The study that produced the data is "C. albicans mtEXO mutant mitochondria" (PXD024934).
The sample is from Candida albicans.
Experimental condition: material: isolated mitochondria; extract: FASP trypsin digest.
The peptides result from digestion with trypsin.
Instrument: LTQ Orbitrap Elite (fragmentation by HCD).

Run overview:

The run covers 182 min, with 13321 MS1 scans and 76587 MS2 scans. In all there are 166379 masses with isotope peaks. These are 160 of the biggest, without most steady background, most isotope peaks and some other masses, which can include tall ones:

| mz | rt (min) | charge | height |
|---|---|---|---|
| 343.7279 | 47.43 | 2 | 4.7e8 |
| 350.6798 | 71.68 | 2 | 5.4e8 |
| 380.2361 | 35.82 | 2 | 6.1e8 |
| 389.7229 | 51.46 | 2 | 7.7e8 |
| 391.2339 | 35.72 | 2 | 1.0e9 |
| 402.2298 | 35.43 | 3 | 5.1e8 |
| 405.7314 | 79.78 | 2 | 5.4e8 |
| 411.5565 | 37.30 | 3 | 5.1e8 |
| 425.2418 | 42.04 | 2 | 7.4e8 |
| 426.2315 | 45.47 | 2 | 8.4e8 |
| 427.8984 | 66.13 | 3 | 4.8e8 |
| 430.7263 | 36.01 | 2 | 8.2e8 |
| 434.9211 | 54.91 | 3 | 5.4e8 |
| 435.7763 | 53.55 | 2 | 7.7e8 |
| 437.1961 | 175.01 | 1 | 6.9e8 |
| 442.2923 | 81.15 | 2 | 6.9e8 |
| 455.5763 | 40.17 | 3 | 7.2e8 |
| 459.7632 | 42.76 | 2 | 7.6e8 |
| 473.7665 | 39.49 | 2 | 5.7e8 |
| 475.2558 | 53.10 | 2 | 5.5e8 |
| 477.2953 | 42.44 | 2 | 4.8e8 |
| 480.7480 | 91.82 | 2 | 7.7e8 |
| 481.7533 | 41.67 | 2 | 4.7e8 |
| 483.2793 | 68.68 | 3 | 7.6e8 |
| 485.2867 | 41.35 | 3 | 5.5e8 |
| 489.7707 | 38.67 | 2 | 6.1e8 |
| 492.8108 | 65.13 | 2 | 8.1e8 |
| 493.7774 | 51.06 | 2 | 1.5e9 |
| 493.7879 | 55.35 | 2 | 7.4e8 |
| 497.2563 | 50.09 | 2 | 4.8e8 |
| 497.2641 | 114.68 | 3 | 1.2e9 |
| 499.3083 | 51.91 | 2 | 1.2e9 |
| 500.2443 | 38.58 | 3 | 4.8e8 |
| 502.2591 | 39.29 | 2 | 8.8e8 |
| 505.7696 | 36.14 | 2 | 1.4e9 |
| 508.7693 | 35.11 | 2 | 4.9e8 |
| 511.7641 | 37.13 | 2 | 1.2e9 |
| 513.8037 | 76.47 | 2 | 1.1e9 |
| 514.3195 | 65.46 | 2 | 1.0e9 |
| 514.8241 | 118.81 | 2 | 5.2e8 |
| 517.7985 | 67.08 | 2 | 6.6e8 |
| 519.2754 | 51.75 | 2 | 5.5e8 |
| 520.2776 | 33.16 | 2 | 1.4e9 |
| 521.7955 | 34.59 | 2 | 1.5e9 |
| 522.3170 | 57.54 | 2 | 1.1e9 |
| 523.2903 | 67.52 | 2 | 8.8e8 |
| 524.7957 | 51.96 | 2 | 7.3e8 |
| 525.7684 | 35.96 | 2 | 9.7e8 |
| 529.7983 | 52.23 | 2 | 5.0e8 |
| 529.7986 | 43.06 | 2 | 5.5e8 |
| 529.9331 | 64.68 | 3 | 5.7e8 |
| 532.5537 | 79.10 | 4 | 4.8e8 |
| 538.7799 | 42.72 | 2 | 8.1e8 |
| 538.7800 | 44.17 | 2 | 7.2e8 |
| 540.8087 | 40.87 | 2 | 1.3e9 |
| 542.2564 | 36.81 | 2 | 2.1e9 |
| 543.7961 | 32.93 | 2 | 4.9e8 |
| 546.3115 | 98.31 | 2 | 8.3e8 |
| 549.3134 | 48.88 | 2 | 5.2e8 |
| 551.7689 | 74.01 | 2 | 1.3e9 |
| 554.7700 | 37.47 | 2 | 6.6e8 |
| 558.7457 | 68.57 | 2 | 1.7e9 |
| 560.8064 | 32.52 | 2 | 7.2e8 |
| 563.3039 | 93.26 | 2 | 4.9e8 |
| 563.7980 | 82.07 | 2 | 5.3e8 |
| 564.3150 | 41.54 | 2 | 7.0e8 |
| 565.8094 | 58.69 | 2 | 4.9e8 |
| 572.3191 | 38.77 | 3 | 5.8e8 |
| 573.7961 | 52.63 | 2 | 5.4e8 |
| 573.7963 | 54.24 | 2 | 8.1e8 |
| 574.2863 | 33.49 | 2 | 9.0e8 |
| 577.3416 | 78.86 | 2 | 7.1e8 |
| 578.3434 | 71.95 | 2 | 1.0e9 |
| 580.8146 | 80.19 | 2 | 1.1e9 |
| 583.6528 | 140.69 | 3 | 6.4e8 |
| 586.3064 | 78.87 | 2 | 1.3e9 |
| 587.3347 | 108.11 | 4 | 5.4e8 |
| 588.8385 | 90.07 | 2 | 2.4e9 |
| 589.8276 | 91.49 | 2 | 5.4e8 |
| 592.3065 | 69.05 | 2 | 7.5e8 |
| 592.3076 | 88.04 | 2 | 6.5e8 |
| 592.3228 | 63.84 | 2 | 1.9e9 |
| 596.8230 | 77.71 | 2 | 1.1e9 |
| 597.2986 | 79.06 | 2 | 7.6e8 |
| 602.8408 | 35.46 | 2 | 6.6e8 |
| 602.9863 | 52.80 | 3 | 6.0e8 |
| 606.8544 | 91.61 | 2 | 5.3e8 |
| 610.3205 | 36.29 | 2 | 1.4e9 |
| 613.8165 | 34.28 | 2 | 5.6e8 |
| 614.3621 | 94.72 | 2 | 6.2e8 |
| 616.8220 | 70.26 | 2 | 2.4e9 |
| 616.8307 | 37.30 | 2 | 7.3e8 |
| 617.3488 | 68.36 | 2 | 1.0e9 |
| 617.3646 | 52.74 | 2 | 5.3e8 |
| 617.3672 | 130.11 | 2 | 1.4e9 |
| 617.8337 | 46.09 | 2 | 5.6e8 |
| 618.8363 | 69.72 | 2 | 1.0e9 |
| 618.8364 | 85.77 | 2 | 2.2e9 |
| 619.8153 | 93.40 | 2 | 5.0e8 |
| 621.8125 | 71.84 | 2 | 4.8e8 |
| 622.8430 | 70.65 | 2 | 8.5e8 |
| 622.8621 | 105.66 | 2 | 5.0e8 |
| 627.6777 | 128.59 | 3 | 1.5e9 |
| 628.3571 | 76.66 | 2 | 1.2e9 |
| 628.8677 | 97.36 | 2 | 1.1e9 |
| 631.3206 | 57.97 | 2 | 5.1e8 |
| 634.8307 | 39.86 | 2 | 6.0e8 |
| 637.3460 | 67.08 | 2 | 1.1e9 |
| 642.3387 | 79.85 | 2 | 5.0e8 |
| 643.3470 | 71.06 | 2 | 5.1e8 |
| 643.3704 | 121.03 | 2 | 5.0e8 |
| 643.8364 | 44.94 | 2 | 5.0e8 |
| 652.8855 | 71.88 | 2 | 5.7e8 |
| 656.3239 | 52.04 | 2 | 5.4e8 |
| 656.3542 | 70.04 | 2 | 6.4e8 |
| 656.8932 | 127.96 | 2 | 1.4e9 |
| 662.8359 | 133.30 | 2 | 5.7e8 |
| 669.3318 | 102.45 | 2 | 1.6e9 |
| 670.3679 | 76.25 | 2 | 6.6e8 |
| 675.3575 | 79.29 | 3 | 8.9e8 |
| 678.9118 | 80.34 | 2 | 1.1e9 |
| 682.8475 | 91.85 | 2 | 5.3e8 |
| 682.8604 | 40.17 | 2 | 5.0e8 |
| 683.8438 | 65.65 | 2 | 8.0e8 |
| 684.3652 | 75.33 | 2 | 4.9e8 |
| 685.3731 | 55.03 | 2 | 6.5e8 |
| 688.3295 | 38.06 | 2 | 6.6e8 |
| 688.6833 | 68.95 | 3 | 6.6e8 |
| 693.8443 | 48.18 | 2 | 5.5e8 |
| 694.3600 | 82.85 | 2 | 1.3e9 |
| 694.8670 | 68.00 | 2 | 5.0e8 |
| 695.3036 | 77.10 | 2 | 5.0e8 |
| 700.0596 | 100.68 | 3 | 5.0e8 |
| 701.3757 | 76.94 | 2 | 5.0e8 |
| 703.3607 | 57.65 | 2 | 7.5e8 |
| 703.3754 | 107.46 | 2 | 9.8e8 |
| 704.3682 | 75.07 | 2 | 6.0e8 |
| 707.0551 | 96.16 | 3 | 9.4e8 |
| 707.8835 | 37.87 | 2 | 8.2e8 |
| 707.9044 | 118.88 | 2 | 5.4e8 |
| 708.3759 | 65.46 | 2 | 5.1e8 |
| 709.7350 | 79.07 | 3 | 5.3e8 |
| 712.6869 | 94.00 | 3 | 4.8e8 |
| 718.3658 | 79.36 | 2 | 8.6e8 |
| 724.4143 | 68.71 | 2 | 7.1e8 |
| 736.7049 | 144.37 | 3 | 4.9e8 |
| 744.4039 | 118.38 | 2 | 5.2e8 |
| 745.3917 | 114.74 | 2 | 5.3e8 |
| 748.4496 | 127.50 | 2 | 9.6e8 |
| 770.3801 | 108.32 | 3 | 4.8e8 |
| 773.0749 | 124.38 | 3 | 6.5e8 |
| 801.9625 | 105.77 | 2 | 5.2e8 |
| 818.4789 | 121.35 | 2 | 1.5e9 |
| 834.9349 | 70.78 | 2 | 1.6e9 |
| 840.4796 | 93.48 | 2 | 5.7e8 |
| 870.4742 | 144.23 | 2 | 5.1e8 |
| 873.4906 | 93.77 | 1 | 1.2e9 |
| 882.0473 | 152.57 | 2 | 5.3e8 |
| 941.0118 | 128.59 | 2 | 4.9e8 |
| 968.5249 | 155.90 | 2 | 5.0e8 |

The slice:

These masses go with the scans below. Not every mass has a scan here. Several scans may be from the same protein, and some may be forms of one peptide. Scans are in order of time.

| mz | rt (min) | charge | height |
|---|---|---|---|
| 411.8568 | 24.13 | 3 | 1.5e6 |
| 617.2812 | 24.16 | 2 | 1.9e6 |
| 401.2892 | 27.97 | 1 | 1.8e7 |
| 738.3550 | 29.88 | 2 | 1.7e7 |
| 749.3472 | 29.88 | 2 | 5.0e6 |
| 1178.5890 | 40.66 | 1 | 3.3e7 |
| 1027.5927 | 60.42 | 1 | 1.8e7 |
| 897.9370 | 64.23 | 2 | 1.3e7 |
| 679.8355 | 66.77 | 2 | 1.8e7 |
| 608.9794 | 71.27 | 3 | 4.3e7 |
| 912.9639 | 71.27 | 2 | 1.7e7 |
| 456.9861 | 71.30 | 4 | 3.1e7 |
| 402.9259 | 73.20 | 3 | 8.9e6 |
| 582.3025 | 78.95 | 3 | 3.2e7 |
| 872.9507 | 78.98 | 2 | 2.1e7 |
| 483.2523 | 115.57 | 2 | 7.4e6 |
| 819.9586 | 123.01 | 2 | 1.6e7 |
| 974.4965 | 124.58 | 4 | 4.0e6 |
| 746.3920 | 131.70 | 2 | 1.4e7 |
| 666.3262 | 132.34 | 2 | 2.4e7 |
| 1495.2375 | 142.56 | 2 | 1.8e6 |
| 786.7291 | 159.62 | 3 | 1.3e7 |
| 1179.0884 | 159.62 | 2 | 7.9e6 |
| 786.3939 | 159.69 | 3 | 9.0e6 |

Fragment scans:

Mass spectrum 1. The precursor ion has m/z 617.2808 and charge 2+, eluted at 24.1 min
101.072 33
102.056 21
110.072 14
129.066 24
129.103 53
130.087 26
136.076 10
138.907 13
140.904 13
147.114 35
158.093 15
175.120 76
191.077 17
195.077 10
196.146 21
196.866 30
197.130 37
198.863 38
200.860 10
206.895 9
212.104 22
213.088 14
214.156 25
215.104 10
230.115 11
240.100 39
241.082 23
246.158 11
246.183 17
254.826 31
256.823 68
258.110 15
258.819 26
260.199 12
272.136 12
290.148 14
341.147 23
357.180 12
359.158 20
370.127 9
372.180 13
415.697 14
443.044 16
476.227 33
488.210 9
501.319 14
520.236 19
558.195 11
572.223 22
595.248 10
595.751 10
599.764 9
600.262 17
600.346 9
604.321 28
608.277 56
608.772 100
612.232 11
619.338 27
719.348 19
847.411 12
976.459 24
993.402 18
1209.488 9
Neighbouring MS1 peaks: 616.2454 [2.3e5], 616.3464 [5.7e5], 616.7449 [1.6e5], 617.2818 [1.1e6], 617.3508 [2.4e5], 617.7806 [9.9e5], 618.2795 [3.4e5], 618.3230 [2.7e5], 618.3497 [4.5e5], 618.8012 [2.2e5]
What it could be:
* QEEQDKWDR - 0.99
Peak assignments:
* 175.12 = y1+
* 290.15 = y2+
* 476.23 = y3+
* 604.32 = y4+
* 719.35 = y5+
* 847.41 = y6+
* 976.46 = y7+
* 258.11 = b2+
* 158.09 = y1-NH3+
* 272.14 = y2-H2O+
* 415.70 = y6-NH3++
* 240.10 = b2-H2O+
* 241.08 = b2-NH3+
* 370.13 = b3-NH3+
* 612.23 = b5-H2O+
* 101.07 = a1+
* 230.12 = a2+
* 359.16 = a3+
* 608.28 = precursor-H2O++
* 608.77 = precursor-NH3++
* 102.06 = imm(E)

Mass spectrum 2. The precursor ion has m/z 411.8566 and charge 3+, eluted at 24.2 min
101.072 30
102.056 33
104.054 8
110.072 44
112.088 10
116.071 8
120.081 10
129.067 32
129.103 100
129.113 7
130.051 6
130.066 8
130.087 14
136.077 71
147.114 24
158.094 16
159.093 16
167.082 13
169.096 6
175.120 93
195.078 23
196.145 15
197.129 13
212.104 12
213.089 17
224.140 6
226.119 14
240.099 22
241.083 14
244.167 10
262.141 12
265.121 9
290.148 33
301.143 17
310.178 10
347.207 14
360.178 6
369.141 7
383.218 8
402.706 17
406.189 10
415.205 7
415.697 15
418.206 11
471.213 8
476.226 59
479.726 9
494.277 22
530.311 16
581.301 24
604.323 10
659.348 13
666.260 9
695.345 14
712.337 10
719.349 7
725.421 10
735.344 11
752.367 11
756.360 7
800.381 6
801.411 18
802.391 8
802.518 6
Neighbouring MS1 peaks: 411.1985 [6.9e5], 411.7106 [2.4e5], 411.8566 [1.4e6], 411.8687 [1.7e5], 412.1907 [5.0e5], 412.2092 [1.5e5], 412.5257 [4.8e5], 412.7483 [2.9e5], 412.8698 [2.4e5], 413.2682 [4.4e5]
Same neutral mass as scan 1, at another charge and at about the same time. Recurring here: that scan's y1+, y2+, y3+, y4+ and y5+.
What it could be:
* QEEQDKWDR - 0.99
Peak assignments:
* 175.12 = y1+
* 290.15 = y2+
* 476.23 = y3+
* 604.32 = y4+
* 719.35 = y5+
* 360.18 = y5++
* 158.09 = y1-NH3+
* 415.21 = y6-H2O++
* 415.70 = y6-NH3++
* 479.73 = y7-H2O++
* 240.10 = b2-H2O+
* 241.08 = b2-NH3+
* 369.14 = b3-H2O+
* 101.07 = a1+
* 102.06 = imm(E)
* 112.09 = imm(R-NH3)
* 129.11 = imm(R)
* 159.09 = imm(W)
Another precursor seems to contribute: AGNSFTAR, charge 2, m/z 412.21; its peaks: b2+ 129.07, y3+ 347.21, y4+ 494.28, y6+ 695.35, y7+ 752.37

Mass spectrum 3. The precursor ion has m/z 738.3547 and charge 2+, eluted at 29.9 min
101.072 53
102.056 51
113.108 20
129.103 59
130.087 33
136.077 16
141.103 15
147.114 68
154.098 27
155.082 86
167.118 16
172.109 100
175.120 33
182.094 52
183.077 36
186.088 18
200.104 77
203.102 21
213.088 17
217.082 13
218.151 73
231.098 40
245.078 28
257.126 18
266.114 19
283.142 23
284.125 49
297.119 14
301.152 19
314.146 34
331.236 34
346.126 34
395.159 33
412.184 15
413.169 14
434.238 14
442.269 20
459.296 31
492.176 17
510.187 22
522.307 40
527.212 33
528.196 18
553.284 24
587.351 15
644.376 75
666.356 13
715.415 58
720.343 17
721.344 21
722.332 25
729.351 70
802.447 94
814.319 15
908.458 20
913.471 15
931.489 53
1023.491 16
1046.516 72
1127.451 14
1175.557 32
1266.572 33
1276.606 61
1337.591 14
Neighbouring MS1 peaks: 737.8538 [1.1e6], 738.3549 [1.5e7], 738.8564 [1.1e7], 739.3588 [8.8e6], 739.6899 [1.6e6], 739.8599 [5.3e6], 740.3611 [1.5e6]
What it could be:
* QATEDESAGQQLAK - 0.99
Peak assignments:
* 147.11 = y1+
* 218.15 = y2+
* 331.24 = y3+
* 459.30 = y4+
* 587.35 = y5+
* 644.38 = y6+
* 715.42 = y7+
* 802.45 = y8+
* 931.49 = y9+
* 1046.52 = y10+
* 1175.56 = y11+
* 1276.61 = y12+
* 200.10 = b2+
* 301.15 = b3+
* 129.10 = y1-H2O+
* 130.09 = y1-NH3+
* 442.27 = y4-NH3+
* 913.47 = y9-H2O+
* 182.09 = b2-H2O+
* 183.08 = b2-NH3+
* 283.14 = b3-H2O+
* 284.13 = b3-NH3+
* 412.18 = b4-H2O+
* 413.17 = b4-NH3+
* 527.21 = b5-H2O+
* 528.20 = b5-NH3+
* 814.32 = b8-H2O+
* 101.07 = a1+
* 172.11 = a2+
* 729.35 = precursor-H2O++
* 186.09 = internal GQ
* 203.10 = internal TE-CO
* 213.09 = internal TE-H2O
* 217.08 = internal ES
* 231.10 = internal TE
* 245.08 = internal ED
* 257.13 = internal QQ
* 314.15 = internal GQQ
* 346.13 = internal TED
* 102.06 = imm(E)

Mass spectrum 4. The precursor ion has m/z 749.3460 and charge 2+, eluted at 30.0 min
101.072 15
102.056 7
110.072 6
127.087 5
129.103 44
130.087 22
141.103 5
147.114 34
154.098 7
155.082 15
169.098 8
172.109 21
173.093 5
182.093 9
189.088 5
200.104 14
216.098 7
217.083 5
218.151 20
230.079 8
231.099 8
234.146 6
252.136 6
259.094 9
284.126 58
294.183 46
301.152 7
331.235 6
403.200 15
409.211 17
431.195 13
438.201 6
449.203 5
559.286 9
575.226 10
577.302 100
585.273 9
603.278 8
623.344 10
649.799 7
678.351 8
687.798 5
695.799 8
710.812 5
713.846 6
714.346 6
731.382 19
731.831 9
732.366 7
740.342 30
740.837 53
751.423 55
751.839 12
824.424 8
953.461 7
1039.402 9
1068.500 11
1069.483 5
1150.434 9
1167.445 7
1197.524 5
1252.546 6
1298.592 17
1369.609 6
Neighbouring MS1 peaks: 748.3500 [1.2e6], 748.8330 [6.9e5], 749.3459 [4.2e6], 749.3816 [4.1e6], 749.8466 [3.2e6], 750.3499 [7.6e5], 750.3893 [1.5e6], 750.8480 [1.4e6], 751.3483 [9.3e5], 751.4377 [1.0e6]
What it could be: no confident match

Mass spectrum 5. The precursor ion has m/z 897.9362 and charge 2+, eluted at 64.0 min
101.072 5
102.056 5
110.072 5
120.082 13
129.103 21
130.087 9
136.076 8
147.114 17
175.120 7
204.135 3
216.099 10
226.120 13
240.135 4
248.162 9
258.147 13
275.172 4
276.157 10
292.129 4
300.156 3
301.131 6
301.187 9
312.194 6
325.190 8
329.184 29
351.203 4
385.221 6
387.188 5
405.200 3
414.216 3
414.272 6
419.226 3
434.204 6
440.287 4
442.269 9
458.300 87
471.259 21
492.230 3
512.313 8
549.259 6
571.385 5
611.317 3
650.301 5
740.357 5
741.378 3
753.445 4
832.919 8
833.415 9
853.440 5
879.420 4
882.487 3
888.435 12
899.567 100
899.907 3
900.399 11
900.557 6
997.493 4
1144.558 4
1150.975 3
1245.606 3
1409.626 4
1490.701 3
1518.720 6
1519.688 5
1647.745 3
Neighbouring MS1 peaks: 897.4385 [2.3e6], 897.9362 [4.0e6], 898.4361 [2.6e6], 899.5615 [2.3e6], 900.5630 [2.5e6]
What it could be:
* EVRPEELGSFTGSEEK picked at isotope +1 - 0.99
Peak assignments:
* 147.11 = y1+
* 276.16 = y2+
* 405.20 = y3+
* 492.23 = y4+
* 549.26 = y5+
* 650.30 = y6+
* 1409.63 = y13+
* 832.92 = y15++
* 385.22 = b3+
* 611.32 = b5+
* 740.36 = b6+
* 853.44 = b7+
* 997.49 = b9+
* 1144.56 = b10+
* 1245.61 = b11+
* 1518.72 = b14+
* 1647.75 = b15+
* 129.10 = y1-H2O+
* 130.09 = y1-NH3+
* 258.15 = y2-H2O+
* 387.19 = y3-H2O+
* 102.06 = a1+
* 888.44 = precursor-H2O++
* 292.13 = internal GSF
* 300.16 = internal ELG
* 120.08 = imm(F)
* 833.42 = y15++ M+1

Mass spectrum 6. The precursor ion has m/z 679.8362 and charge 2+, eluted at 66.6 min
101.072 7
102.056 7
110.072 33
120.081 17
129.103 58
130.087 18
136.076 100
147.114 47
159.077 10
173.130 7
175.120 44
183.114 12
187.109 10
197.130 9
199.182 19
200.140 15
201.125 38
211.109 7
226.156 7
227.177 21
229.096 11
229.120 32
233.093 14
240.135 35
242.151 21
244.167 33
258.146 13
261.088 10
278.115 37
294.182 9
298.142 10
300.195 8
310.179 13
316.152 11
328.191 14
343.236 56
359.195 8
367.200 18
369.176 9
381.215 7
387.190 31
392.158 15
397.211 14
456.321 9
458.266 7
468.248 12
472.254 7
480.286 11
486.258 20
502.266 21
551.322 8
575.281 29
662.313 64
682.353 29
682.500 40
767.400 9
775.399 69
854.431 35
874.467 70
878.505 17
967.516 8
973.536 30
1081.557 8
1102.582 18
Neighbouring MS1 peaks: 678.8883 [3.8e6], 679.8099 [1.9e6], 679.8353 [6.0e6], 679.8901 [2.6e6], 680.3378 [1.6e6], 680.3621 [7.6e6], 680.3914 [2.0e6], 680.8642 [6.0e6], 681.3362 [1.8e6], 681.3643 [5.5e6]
What it could be:
* YNNISTDALGYK - 0.99
Peak assignments:
* 147.11 = y1+
* 310.18 = y2+
* 367.20 = y3+
* 480.29 = y4+
* 551.32 = y5+
* 767.40 = y7+
* 854.43 = y8+
* 967.52 = y9+
* 1081.56 = y10+
* 278.12 = b2+
* 392.16 = b3+
* 129.10 = y1-H2O+
* 130.09 = y1-NH3+
* 261.09 = b2-NH3+
* 242.15 = internal ALG
* 136.08 = imm(Y)
Another precursor seems to contribute: ASVEVVISPTSDR, charge 2, m/z 680.36; its peaks: b2+ 159.08, y1+ 175.12, b3+ 258.15, b4+ 387.19, b5+ 486.26, y5+ 575.28, y6+ 662.31, y7+ 775.40, y8+ 874.47, y9+ 973.54, y10+ 1102.58

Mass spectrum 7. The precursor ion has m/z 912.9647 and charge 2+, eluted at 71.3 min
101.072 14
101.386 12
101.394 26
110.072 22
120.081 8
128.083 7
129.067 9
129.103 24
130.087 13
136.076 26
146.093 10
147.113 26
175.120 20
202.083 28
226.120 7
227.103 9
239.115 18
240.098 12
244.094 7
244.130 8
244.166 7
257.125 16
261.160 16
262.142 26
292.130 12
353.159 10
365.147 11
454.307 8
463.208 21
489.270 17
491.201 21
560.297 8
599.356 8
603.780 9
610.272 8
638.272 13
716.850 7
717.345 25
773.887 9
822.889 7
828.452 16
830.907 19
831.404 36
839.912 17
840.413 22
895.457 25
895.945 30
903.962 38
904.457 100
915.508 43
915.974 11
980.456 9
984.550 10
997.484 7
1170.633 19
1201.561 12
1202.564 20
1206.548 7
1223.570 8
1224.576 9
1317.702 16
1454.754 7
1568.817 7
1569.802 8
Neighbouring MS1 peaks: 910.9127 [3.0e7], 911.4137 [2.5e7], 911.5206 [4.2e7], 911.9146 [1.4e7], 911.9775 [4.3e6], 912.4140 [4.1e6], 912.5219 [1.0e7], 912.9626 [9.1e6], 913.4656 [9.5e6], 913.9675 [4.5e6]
What it could be:
* QQNHFWRPEINLDK - 0.99
Peak assignments:
* 147.11 = y1+
* 262.14 = y2+
* 489.27 = y4+
* 828.45 = y7+
* 984.55 = y8+
* 1170.63 = y9+
* 1317.70 = y10+
* 1454.75 = y11+
* 1568.82 = y12+
* 257.13 = b2+
* 997.48 = b7+
* 1223.57 = b9+
* 839.91 = b13++
* 129.10 = y1-H2O+
* 130.09 = y1-NH3+
* 244.13 = y2-H2O+
* 840.41 = y13-NH3++
* 239.12 = b2-H2O+
* 240.10 = b2-NH3+
* 353.16 = b3-H2O+
* 491.20 = b4-NH3+
* 638.27 = b5-NH3+
* 980.46 = b7-NH3+
* 1206.55 = b9-NH3+
* 603.78 = b9-NH3++
* 716.85 = b11-H2O++
* 717.35 = b11-NH3++
* 773.89 = b12-NH3++
* 830.91 = b13-H2O++
* 831.40 = b13-NH3++
* 101.07 = a1+
* 903.96 = precursor-H2O++
* 904.46 = precursor-NH3++
* 227.10 = internal PE
* 110.07 = imm(H)
* 120.08 = imm(F)
* 1224.58 = b9+ M+1

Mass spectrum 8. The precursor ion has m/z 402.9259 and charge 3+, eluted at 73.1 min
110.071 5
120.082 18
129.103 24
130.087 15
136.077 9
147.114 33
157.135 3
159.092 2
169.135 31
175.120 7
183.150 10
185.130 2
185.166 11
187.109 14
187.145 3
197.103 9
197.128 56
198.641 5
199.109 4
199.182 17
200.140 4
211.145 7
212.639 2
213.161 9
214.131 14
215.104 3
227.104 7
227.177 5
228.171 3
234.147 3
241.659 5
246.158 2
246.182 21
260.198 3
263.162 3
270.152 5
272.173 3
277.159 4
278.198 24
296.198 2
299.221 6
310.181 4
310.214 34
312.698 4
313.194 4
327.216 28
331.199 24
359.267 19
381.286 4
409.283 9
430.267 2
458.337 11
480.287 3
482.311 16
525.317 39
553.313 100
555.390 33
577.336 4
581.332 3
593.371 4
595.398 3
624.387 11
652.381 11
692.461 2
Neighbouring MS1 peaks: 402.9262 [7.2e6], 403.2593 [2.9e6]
What it could be:
* GRLPEVPVIVK - 0.99
Peak assignments:
* 147.11 = y1+
* 246.18 = y2+
* 359.27 = y3+
* 458.34 = y4+
* 555.39 = y5+
* 278.20 = y5++
* 214.13 = b2+
* 327.22 = b3+
* 212.64 = b4++
* 553.31 = b5+
* 277.16 = b5++
* 652.38 = b6+
* 129.10 = y1-H2O+
* 130.09 = y1-NH3+
* 228.17 = y2-H2O+
* 197.10 = b2-NH3+
* 299.22 = a3+
* 525.32 = a5+
* 624.39 = a6+
* 169.14 = internal VP-CO
* 183.15 = internal LP-CO
* 185.17 = internal VI-CO
* 197.13 = internal VP
* 199.11 = internal PE-CO
* 211.15 = internal LP
* 213.16 = internal VI
* 227.10 = internal PE
* 296.20 = internal VPV
* 310.21 = internal PVI
* 409.28 = internal VPVI

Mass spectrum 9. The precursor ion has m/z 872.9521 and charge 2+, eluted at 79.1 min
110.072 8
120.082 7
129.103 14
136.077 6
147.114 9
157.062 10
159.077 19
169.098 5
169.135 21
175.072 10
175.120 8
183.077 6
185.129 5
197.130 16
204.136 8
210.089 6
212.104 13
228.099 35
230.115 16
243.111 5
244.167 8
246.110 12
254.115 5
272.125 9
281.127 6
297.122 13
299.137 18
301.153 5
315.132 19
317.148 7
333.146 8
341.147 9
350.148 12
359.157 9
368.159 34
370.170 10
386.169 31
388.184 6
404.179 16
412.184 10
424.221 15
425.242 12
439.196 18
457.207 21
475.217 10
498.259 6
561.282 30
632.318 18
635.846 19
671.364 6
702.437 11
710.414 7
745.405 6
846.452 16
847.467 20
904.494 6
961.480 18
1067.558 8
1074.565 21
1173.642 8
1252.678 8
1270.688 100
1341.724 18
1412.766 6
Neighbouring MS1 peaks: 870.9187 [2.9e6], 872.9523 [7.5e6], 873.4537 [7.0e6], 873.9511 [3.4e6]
What it could be:
* SSASAAPVIDTLAHGYGK - 0.99
Peak assignments:
* 147.11 = y1+
* 204.14 = y2+
* 424.22 = y4+
* 561.28 = y5+
* 632.32 = y6+
* 745.41 = y7+
* 846.45 = y8+
* 961.48 = y9+
* 1074.57 = y10+
* 1173.64 = y11+
* 1270.69 = y12+
* 635.85 = y12++
* 1341.72 = y13+
* 671.36 = y13++
* 1412.77 = y14+
* 175.07 = b2+
* 246.11 = b3+
* 333.15 = b4+
* 404.18 = b5+
* 475.22 = b6+
* 129.10 = y1-H2O+
* 1252.68 = y12-H2O+
* 157.06 = b2-H2O+
* 228.10 = b3-H2O+
* 315.13 = b4-H2O+
* 386.17 = b5-H2O+
* 457.21 = b6-H2O+
* 159.08 = internal SA
* 169.10 = internal AP
* 169.14 = internal PV-CO
* 185.13 = internal LA
* 197.13 = internal PV
* 212.10 = internal ASA-H2O
* 230.12 = internal ASA
* 301.15 = internal ASAA
* 317.15 = internal SASA
* 425.24 = internal PVID
* 110.07 = imm(H)
* 136.08 = imm(Y)

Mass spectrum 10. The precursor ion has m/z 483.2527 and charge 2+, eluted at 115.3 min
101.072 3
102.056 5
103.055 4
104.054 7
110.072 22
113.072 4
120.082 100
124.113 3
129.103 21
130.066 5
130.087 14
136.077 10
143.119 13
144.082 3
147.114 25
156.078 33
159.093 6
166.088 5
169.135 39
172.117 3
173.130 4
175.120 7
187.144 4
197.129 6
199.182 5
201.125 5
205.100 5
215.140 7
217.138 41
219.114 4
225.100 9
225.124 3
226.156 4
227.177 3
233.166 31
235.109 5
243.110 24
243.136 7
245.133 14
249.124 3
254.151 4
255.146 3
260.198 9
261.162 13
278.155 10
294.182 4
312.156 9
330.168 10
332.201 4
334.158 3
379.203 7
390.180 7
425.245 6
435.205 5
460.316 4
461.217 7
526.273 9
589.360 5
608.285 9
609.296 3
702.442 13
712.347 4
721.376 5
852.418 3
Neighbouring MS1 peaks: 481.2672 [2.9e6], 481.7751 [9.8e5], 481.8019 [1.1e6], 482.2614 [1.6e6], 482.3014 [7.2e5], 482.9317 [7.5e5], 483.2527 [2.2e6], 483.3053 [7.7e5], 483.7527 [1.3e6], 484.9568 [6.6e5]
What it could be:
* IMIFAFSH - 0.99
Peak assignments:
* 156.08 = y1+
* 243.11 = y2+
* 390.18 = y3+
* 461.22 = y4+
* 608.29 = y5+
* 721.38 = y6+
* 852.42 = y7+
* 245.13 = b2+
* 225.10 = y2-H2O+
* 217.14 = a2+
* 219.11 = internal FA
* 233.17 = internal IF-CO
* 235.11 = internal FS
* 261.16 = internal IF
* 332.20 = internal IFA
* 104.05 = imm(M)
* 110.07 = imm(H)
* 120.08 = imm(F)

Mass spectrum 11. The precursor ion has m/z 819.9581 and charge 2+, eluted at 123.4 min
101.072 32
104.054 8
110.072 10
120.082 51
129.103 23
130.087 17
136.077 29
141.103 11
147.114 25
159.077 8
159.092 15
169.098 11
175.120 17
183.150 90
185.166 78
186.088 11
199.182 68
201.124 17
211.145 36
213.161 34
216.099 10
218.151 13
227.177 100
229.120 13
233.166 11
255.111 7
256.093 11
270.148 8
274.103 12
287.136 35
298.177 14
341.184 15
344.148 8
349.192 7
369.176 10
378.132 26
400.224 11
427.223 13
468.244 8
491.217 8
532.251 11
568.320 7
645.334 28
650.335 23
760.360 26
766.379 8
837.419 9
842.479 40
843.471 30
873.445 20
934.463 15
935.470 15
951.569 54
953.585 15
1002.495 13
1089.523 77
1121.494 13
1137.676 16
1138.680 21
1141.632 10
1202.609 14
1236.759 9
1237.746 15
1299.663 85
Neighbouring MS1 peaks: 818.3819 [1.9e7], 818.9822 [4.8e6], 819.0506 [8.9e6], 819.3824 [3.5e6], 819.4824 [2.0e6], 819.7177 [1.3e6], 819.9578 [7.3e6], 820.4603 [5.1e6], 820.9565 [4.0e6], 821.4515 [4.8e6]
What it could be:
* LLIPISEIDINNER - 0.99
Peak assignments:
* 175.12 = y1+
* 532.25 = y4+
* 645.33 = y5+
* 760.36 = y6+
* 873.45 = y7+
* 1002.50 = y8+
* 1089.52 = y9+
* 1202.61 = y10+
* 1299.66 = y11+
* 650.34 = y11++
* 227.18 = b2+
* 287.14 = y2-NH3+
* 199.18 = a2+
* 298.18 = internal PIS
* 427.22 = internal PISE

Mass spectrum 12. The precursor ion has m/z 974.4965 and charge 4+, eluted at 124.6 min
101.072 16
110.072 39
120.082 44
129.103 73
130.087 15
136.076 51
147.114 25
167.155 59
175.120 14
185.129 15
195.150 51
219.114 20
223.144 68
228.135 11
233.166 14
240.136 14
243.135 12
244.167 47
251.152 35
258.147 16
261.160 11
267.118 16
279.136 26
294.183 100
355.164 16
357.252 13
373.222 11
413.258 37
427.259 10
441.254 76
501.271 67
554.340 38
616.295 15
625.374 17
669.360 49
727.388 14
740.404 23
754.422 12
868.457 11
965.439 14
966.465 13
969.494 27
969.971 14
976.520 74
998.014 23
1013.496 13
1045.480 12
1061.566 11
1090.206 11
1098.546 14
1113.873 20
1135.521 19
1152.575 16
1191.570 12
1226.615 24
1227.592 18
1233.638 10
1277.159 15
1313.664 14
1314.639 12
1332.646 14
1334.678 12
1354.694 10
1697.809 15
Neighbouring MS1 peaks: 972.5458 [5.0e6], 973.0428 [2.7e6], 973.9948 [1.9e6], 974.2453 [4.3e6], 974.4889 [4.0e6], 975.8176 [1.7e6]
What it could be: no peptide assigned

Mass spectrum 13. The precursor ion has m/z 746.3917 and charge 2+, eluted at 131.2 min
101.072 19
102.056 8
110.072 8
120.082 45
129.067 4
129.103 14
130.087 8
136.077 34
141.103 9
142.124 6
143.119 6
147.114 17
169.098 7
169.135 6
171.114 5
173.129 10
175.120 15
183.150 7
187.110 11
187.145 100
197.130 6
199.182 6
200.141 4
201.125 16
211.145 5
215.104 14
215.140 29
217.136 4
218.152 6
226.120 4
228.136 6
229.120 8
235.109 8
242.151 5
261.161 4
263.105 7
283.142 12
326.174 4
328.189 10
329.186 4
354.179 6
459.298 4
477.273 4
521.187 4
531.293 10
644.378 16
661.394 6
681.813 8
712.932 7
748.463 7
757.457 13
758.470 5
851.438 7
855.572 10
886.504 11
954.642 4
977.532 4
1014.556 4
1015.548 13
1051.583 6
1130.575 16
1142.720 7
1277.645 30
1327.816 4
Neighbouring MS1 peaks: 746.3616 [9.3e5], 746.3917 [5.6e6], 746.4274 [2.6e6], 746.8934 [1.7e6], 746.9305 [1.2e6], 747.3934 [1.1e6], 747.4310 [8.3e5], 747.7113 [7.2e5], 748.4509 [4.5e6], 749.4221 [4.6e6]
What it could be:
* TIFDEEILNLER - 0.99
Peak assignments:
* 175.12 = y1+
* 531.29 = y4+
* 644.38 = y5+
* 757.46 = y6+
* 886.50 = y7+
* 1015.55 = y8+
* 1130.58 = y9+
* 1277.65 = y10+
* 215.14 = b2+
* 197.13 = b2-H2O+
* 187.15 = a2+
* 200.14 = internal LN-CO
* 228.14 = internal LN
* 235.11 = internal FD-CO
* 261.16 = internal IF
* 263.11 = internal FD
* 521.19 = internal FDEE
* 102.06 = imm(E)
* 120.08 = imm(F)

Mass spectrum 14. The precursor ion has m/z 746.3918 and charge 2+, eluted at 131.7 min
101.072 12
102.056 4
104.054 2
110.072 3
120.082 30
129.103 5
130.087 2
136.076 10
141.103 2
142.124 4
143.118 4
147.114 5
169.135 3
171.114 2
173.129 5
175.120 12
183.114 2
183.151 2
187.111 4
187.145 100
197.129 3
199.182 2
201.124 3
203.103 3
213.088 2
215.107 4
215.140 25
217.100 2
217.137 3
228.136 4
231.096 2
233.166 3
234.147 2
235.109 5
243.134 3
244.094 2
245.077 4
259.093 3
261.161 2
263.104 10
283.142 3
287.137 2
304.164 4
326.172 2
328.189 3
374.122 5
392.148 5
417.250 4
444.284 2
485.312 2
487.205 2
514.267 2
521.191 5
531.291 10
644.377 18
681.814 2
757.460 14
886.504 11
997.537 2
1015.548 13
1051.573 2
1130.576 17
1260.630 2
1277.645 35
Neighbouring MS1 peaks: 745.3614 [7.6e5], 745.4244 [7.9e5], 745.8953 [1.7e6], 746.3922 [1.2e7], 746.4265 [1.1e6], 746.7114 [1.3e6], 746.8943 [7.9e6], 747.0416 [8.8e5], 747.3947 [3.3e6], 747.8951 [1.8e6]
Same precursor as scan 13. The peaks in common include scan 13's y1+, y4+, y5+, y6+, y7+, y8+, y9+ and y10+.
What it could be:
* TIFDEEILNLER - 0.99
Peak assignments:
* 175.12 = y1+
* 304.16 = y2+
* 417.25 = y3+
* 531.29 = y4+
* 644.38 = y5+
* 757.46 = y6+
* 886.50 = y7+
* 1015.55 = y8+
* 1130.58 = y9+
* 1277.65 = y10+
* 215.14 = b2+
* 287.14 = y2-NH3+
* 514.27 = y4-NH3+
* 997.54 = y8-H2O+
* 1260.63 = y10-NH3+
* 197.13 = b2-H2O+
* 187.15 = a2+
* 228.14 = internal LN
* 233.17 = internal IF-CO
* 235.11 = internal FD-CO
* 243.13 = internal EI
* 245.08 = internal DE
* 259.09 = internal EE
* 261.16 = internal IF
* 263.10 = internal FD
* 374.12 = internal DEE
* 392.15 = internal FDE
* 487.21 = internal DEEI
* 521.19 = internal FDEE
* 102.06 = imm(E)
* 120.08 = imm(F)

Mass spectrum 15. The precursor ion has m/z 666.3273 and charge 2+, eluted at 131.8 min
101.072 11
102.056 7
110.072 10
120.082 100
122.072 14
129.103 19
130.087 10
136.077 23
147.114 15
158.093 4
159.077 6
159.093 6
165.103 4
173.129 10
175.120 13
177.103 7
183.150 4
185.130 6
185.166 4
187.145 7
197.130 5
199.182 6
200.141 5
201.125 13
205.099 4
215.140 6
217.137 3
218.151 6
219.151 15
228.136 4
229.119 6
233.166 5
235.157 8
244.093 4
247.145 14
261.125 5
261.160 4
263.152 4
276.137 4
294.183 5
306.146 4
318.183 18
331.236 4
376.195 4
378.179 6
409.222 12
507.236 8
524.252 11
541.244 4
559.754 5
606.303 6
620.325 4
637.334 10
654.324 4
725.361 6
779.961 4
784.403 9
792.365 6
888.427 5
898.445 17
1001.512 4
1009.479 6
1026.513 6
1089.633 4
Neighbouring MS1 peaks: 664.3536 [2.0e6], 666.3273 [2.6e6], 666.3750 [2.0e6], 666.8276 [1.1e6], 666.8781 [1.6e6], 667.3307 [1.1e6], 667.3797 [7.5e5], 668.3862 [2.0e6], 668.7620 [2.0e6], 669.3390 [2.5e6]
What it could be:
* TGFQNFIDSFR - 0.99
Peak assignments:
* 175.12 = y1+
* 409.22 = y3+
* 524.25 = y4+
* 637.33 = y5+
* 784.40 = y6+
* 898.45 = y7+
* 1026.51 = y8+
* 159.08 = b2+
* 306.15 = b3+
* 158.09 = y1-NH3+
* 1009.48 = y8-NH3+
* 101.07 = imm(Q)
* 120.08 = imm(F)

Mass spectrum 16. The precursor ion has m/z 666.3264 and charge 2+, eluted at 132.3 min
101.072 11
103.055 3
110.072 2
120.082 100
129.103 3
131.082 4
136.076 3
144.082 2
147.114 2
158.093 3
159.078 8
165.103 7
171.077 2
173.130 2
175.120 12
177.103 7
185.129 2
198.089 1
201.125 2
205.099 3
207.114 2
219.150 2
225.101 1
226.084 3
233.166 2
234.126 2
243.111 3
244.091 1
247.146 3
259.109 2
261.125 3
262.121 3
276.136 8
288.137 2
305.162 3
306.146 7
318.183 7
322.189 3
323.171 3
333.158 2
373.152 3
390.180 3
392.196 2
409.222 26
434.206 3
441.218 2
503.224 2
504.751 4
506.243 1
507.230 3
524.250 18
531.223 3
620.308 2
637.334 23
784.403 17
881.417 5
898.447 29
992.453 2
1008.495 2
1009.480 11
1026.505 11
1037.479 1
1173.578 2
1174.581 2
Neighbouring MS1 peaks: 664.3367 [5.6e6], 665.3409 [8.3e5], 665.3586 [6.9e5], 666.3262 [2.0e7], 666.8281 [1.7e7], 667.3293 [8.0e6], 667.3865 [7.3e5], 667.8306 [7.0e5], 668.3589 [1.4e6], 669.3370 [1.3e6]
The same precursor as scan 15. Recurring here: that scan's b3+, y1+, y3+, y4+, y5+, y6+, y7+ and y8+.
What it could be:
* TGFQNFIDSFR - 0.99
Peak assignments:
* 175.12 = y1+
* 322.19 = y2+
* 409.22 = y3+
* 524.25 = y4+
* 637.33 = y5+
* 784.40 = y6+
* 898.45 = y7+
* 1026.51 = y8+
* 1173.58 = y9+
* 159.08 = b2+
* 306.15 = b3+
* 434.21 = b4+
* 158.09 = y1-NH3+
* 305.16 = y2-NH3+
* 392.20 = y3-NH3+
* 506.24 = y4-H2O+
* 620.31 = y5-NH3+
* 881.42 = y7-NH3+
* 441.22 = y7-NH3++
* 1008.50 = y8-H2O+
* 1009.48 = y8-NH3+
* 504.75 = y8-H2O++
* 288.14 = b3-H2O+
* 531.22 = b5-NH3+
* 992.45 = b9-H2O+
* 131.08 = a2+
* 177.10 = internal GF-CO
* 205.10 = internal GF
* 234.13 = internal NF-CO
* 243.11 = internal QN
* 262.12 = internal NF
* 276.14 = internal FQ
* 333.16 = internal GFQ
* 390.18 = internal FQN
* 101.07 = imm(Q)
* 120.08 = imm(F)
* 1174.58 = y9+ M+1

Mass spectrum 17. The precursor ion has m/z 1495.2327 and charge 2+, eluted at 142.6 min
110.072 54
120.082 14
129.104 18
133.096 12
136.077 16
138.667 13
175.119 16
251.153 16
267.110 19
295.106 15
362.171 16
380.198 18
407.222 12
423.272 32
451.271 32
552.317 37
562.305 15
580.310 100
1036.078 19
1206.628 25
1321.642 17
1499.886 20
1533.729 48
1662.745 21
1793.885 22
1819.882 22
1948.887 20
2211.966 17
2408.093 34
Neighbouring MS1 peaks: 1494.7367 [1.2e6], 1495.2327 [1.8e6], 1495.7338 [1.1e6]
What it could be: unidentified

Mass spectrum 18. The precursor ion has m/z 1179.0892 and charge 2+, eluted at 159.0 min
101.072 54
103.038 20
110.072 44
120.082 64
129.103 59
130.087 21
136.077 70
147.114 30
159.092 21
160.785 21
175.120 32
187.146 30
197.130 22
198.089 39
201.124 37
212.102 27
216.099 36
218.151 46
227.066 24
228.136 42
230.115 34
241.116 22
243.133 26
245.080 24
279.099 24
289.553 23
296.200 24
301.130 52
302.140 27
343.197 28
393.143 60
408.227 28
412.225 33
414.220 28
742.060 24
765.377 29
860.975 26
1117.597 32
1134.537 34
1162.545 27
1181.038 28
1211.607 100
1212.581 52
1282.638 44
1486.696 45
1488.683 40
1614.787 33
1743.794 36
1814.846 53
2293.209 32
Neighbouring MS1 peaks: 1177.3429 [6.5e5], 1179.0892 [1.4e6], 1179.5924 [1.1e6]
What it could be:
* TLQSLAEQGFAPTWFNYIDR - 0.90
Peak assignments:
* 175.12 = y1+
* 1211.61 = y9+
* 1282.64 = y10+
* 1486.70 = y12+
* 1614.79 = y13+
* 1743.79 = y14+
* 1814.85 = y15+
* 343.20 = b3+
* 197.13 = b2-H2O+
* 412.23 = b4-H2O+
* 187.15 = a2+
* 101.07 = imm(Q)
* 120.08 = imm(F)
* 136.08 = imm(Y)
* 159.09 = imm(W)

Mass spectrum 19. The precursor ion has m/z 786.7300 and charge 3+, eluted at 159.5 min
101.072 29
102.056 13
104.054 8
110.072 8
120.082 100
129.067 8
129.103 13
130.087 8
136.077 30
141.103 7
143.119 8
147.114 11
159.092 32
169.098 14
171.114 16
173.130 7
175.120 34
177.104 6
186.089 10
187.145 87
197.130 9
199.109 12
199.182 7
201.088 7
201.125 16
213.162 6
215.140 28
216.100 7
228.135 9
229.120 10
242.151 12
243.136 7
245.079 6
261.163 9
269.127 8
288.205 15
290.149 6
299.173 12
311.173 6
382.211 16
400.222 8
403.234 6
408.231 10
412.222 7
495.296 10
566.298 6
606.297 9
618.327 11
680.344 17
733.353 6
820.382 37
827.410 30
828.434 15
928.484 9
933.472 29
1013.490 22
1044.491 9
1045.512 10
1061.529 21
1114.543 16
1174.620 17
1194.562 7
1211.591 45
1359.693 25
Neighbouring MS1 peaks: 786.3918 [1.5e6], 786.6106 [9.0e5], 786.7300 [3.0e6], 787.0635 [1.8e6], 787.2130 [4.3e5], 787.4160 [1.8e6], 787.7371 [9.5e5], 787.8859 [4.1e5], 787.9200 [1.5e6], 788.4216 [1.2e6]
What it could be:
* TLQSLAEQGFAPTWFNYIDR picked at isotope +1 - 0.99
Peak assignments:
* 175.12 = y1+
* 290.15 = y2+
* 403.23 = y3+
* 566.30 = y4+
* 680.34 = y5+
* 827.41 = y6+
* 1013.49 = y7+
* 1114.54 = y8+
* 1211.59 = y9+
* 606.30 = y9++
* 215.14 = b2+
* 928.48 = b9+
* 1194.56 = y9-NH3+
* 197.13 = b2-H2O+
* 412.22 = b4-H2O+
* 187.15 = a2+
* 141.10 = internal AP-CO
* 169.10 = internal AP
* 171.11 = internal PT-CO
* 173.13 = internal SL-CO
* 186.09 = internal QG
* 199.11 = internal PT
* 201.09 = internal AE
* 201.13 = internal SL
* 216.10 = internal QS
* 229.12 = internal ID
* 242.15 = internal LQ
* 400.22 = internal QSLA
* 101.07 = imm(Q)
* 102.06 = imm(E)
* 120.08 = imm(F)
* 136.08 = imm(Y)
* 159.09 = imm(W)

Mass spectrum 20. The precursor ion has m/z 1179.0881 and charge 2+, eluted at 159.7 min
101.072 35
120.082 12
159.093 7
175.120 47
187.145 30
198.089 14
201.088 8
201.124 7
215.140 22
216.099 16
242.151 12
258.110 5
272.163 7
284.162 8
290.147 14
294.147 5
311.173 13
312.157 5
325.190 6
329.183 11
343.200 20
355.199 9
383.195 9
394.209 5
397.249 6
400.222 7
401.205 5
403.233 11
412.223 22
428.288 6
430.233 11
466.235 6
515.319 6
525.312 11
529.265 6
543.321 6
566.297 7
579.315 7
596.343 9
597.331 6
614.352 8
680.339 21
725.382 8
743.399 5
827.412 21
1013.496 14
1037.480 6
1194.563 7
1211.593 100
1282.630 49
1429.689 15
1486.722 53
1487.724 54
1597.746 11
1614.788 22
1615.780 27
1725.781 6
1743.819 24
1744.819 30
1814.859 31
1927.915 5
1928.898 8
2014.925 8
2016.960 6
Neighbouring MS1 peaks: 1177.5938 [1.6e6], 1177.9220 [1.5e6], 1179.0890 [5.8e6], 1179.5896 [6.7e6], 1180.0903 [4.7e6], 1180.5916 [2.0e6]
Same precursor as scan 18. The peaks in common include scan 18's b3+, y1+, y9+, y10+, y12+, y13+, y14+ and y15+.
What it could be:
* TLQSLAEQGFAPTWFNYIDR - 0.99
Peak assignments:
* 175.12 = y1+
* 290.15 = y2+
* 403.23 = y3+
* 566.30 = y4+
* 680.34 = y5+
* 827.41 = y6+
* 1013.50 = y7+
* 1211.59 = y9+
* 1282.63 = y10+
* 1429.69 = y11+
* 1486.72 = y12+
* 1614.79 = y13+
* 1743.82 = y14+
* 1814.86 = y15+
* 215.14 = b2+
* 343.20 = b3+
* 430.23 = b4+
* 543.32 = b5+
* 614.35 = b6+
* 743.40 = b7+
* 1194.56 = y9-NH3+
* 1597.75 = y13-NH3+
* 325.19 = b3-H2O+
* 412.22 = b4-H2O+
* 525.31 = b5-H2O+
* 596.34 = b6-H2O+
* 597.33 = b6-NH3+
* 725.38 = b7-H2O+
* 187.15 = a2+
* 515.32 = a5+
* 198.09 = internal QS-H2O
* 201.09 = internal AE
* 201.12 = internal SL
* 216.10 = internal QS
* 242.15 = internal LQ
* 258.11 = internal EQ
* 272.16 = internal SLA
* 311.17 = internal LQS-H2O
* 329.18 = internal LQS
* 400.22 = internal QSLA
* 401.21 = internal SLAE
* 101.07 = imm(Q)
* 120.08 = imm(F)
* 159.09 = imm(W)
* 1487.72 = y12+ M+1
* 1615.78 = y13+ M+1
* 1744.82 = y14+ M+1

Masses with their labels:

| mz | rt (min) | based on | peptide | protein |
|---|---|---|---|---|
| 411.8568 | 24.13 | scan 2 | QEEQDKWDR | GNP1 |
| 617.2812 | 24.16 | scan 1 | QEEQDKWDR | GNP1 |
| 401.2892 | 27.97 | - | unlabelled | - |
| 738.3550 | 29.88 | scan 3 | QATEDESAGQQLAK | GNP1 |
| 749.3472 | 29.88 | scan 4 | unlabelled | - |
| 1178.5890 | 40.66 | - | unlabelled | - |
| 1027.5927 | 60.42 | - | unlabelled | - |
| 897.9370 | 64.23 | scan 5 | EVRPEELGSFTGSEEK picked at isotope +1 | GNP1 |
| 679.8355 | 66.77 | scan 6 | YNNISTDALGYK | GNP1 |
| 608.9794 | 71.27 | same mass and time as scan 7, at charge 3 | QQNHFWRPEINLDK | RPL28 |
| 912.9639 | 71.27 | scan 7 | QQNHFWRPEINLDK | RPL28 |
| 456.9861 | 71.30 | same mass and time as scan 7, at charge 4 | QQNHFWRPEINLDK | RPL28 |
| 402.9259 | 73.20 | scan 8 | GRLPEVPVIVK | RPL28 |
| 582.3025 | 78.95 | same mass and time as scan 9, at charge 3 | SSASAAPVIDTLAHGYGK | RPL28 |
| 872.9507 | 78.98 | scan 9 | SSASAAPVIDTLAHGYGK | RPL28 |
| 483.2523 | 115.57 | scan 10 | IMIFAFSH | GNP1 |
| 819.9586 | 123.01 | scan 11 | LLIPISEIDINNER | GNP1 |
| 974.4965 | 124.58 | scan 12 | unlabelled | - |
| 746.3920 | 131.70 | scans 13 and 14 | TIFDEEILNLER | GNP1 |
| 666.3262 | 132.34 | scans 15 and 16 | TGFQNFIDSFR | GNP1 |
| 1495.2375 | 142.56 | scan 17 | unlabelled | - |
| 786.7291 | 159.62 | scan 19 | TLQSLAEQGFAPTWFNYIDR picked at isotope +1 | GNP1 |
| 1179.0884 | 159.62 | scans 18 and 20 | TLQSLAEQGFAPTWFNYIDR | GNP1 |
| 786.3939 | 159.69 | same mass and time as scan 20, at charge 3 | TLQSLAEQGFAPTWFNYIDR | GNP1 |

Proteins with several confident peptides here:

- Scans 1, 2, 3, 5, 6, 10, 11, 13, 14, 15, 16, 18, 19 and 20: 9 peptides of Amino acid transporter (GNP1, Q59RL1). These scans cover residues 12-27, 40-50, 53-66, 374-393, 454-465, 531-565 and 572-579 of its 579 residues.
- Scans 7, 8 and 9: 3 peptides of Large ribosomal subunit protein uL15 (RPL28, A0A1D8PSC5). These scans cover residues 64-77, 94-111 and 116-126 of its 149 residues.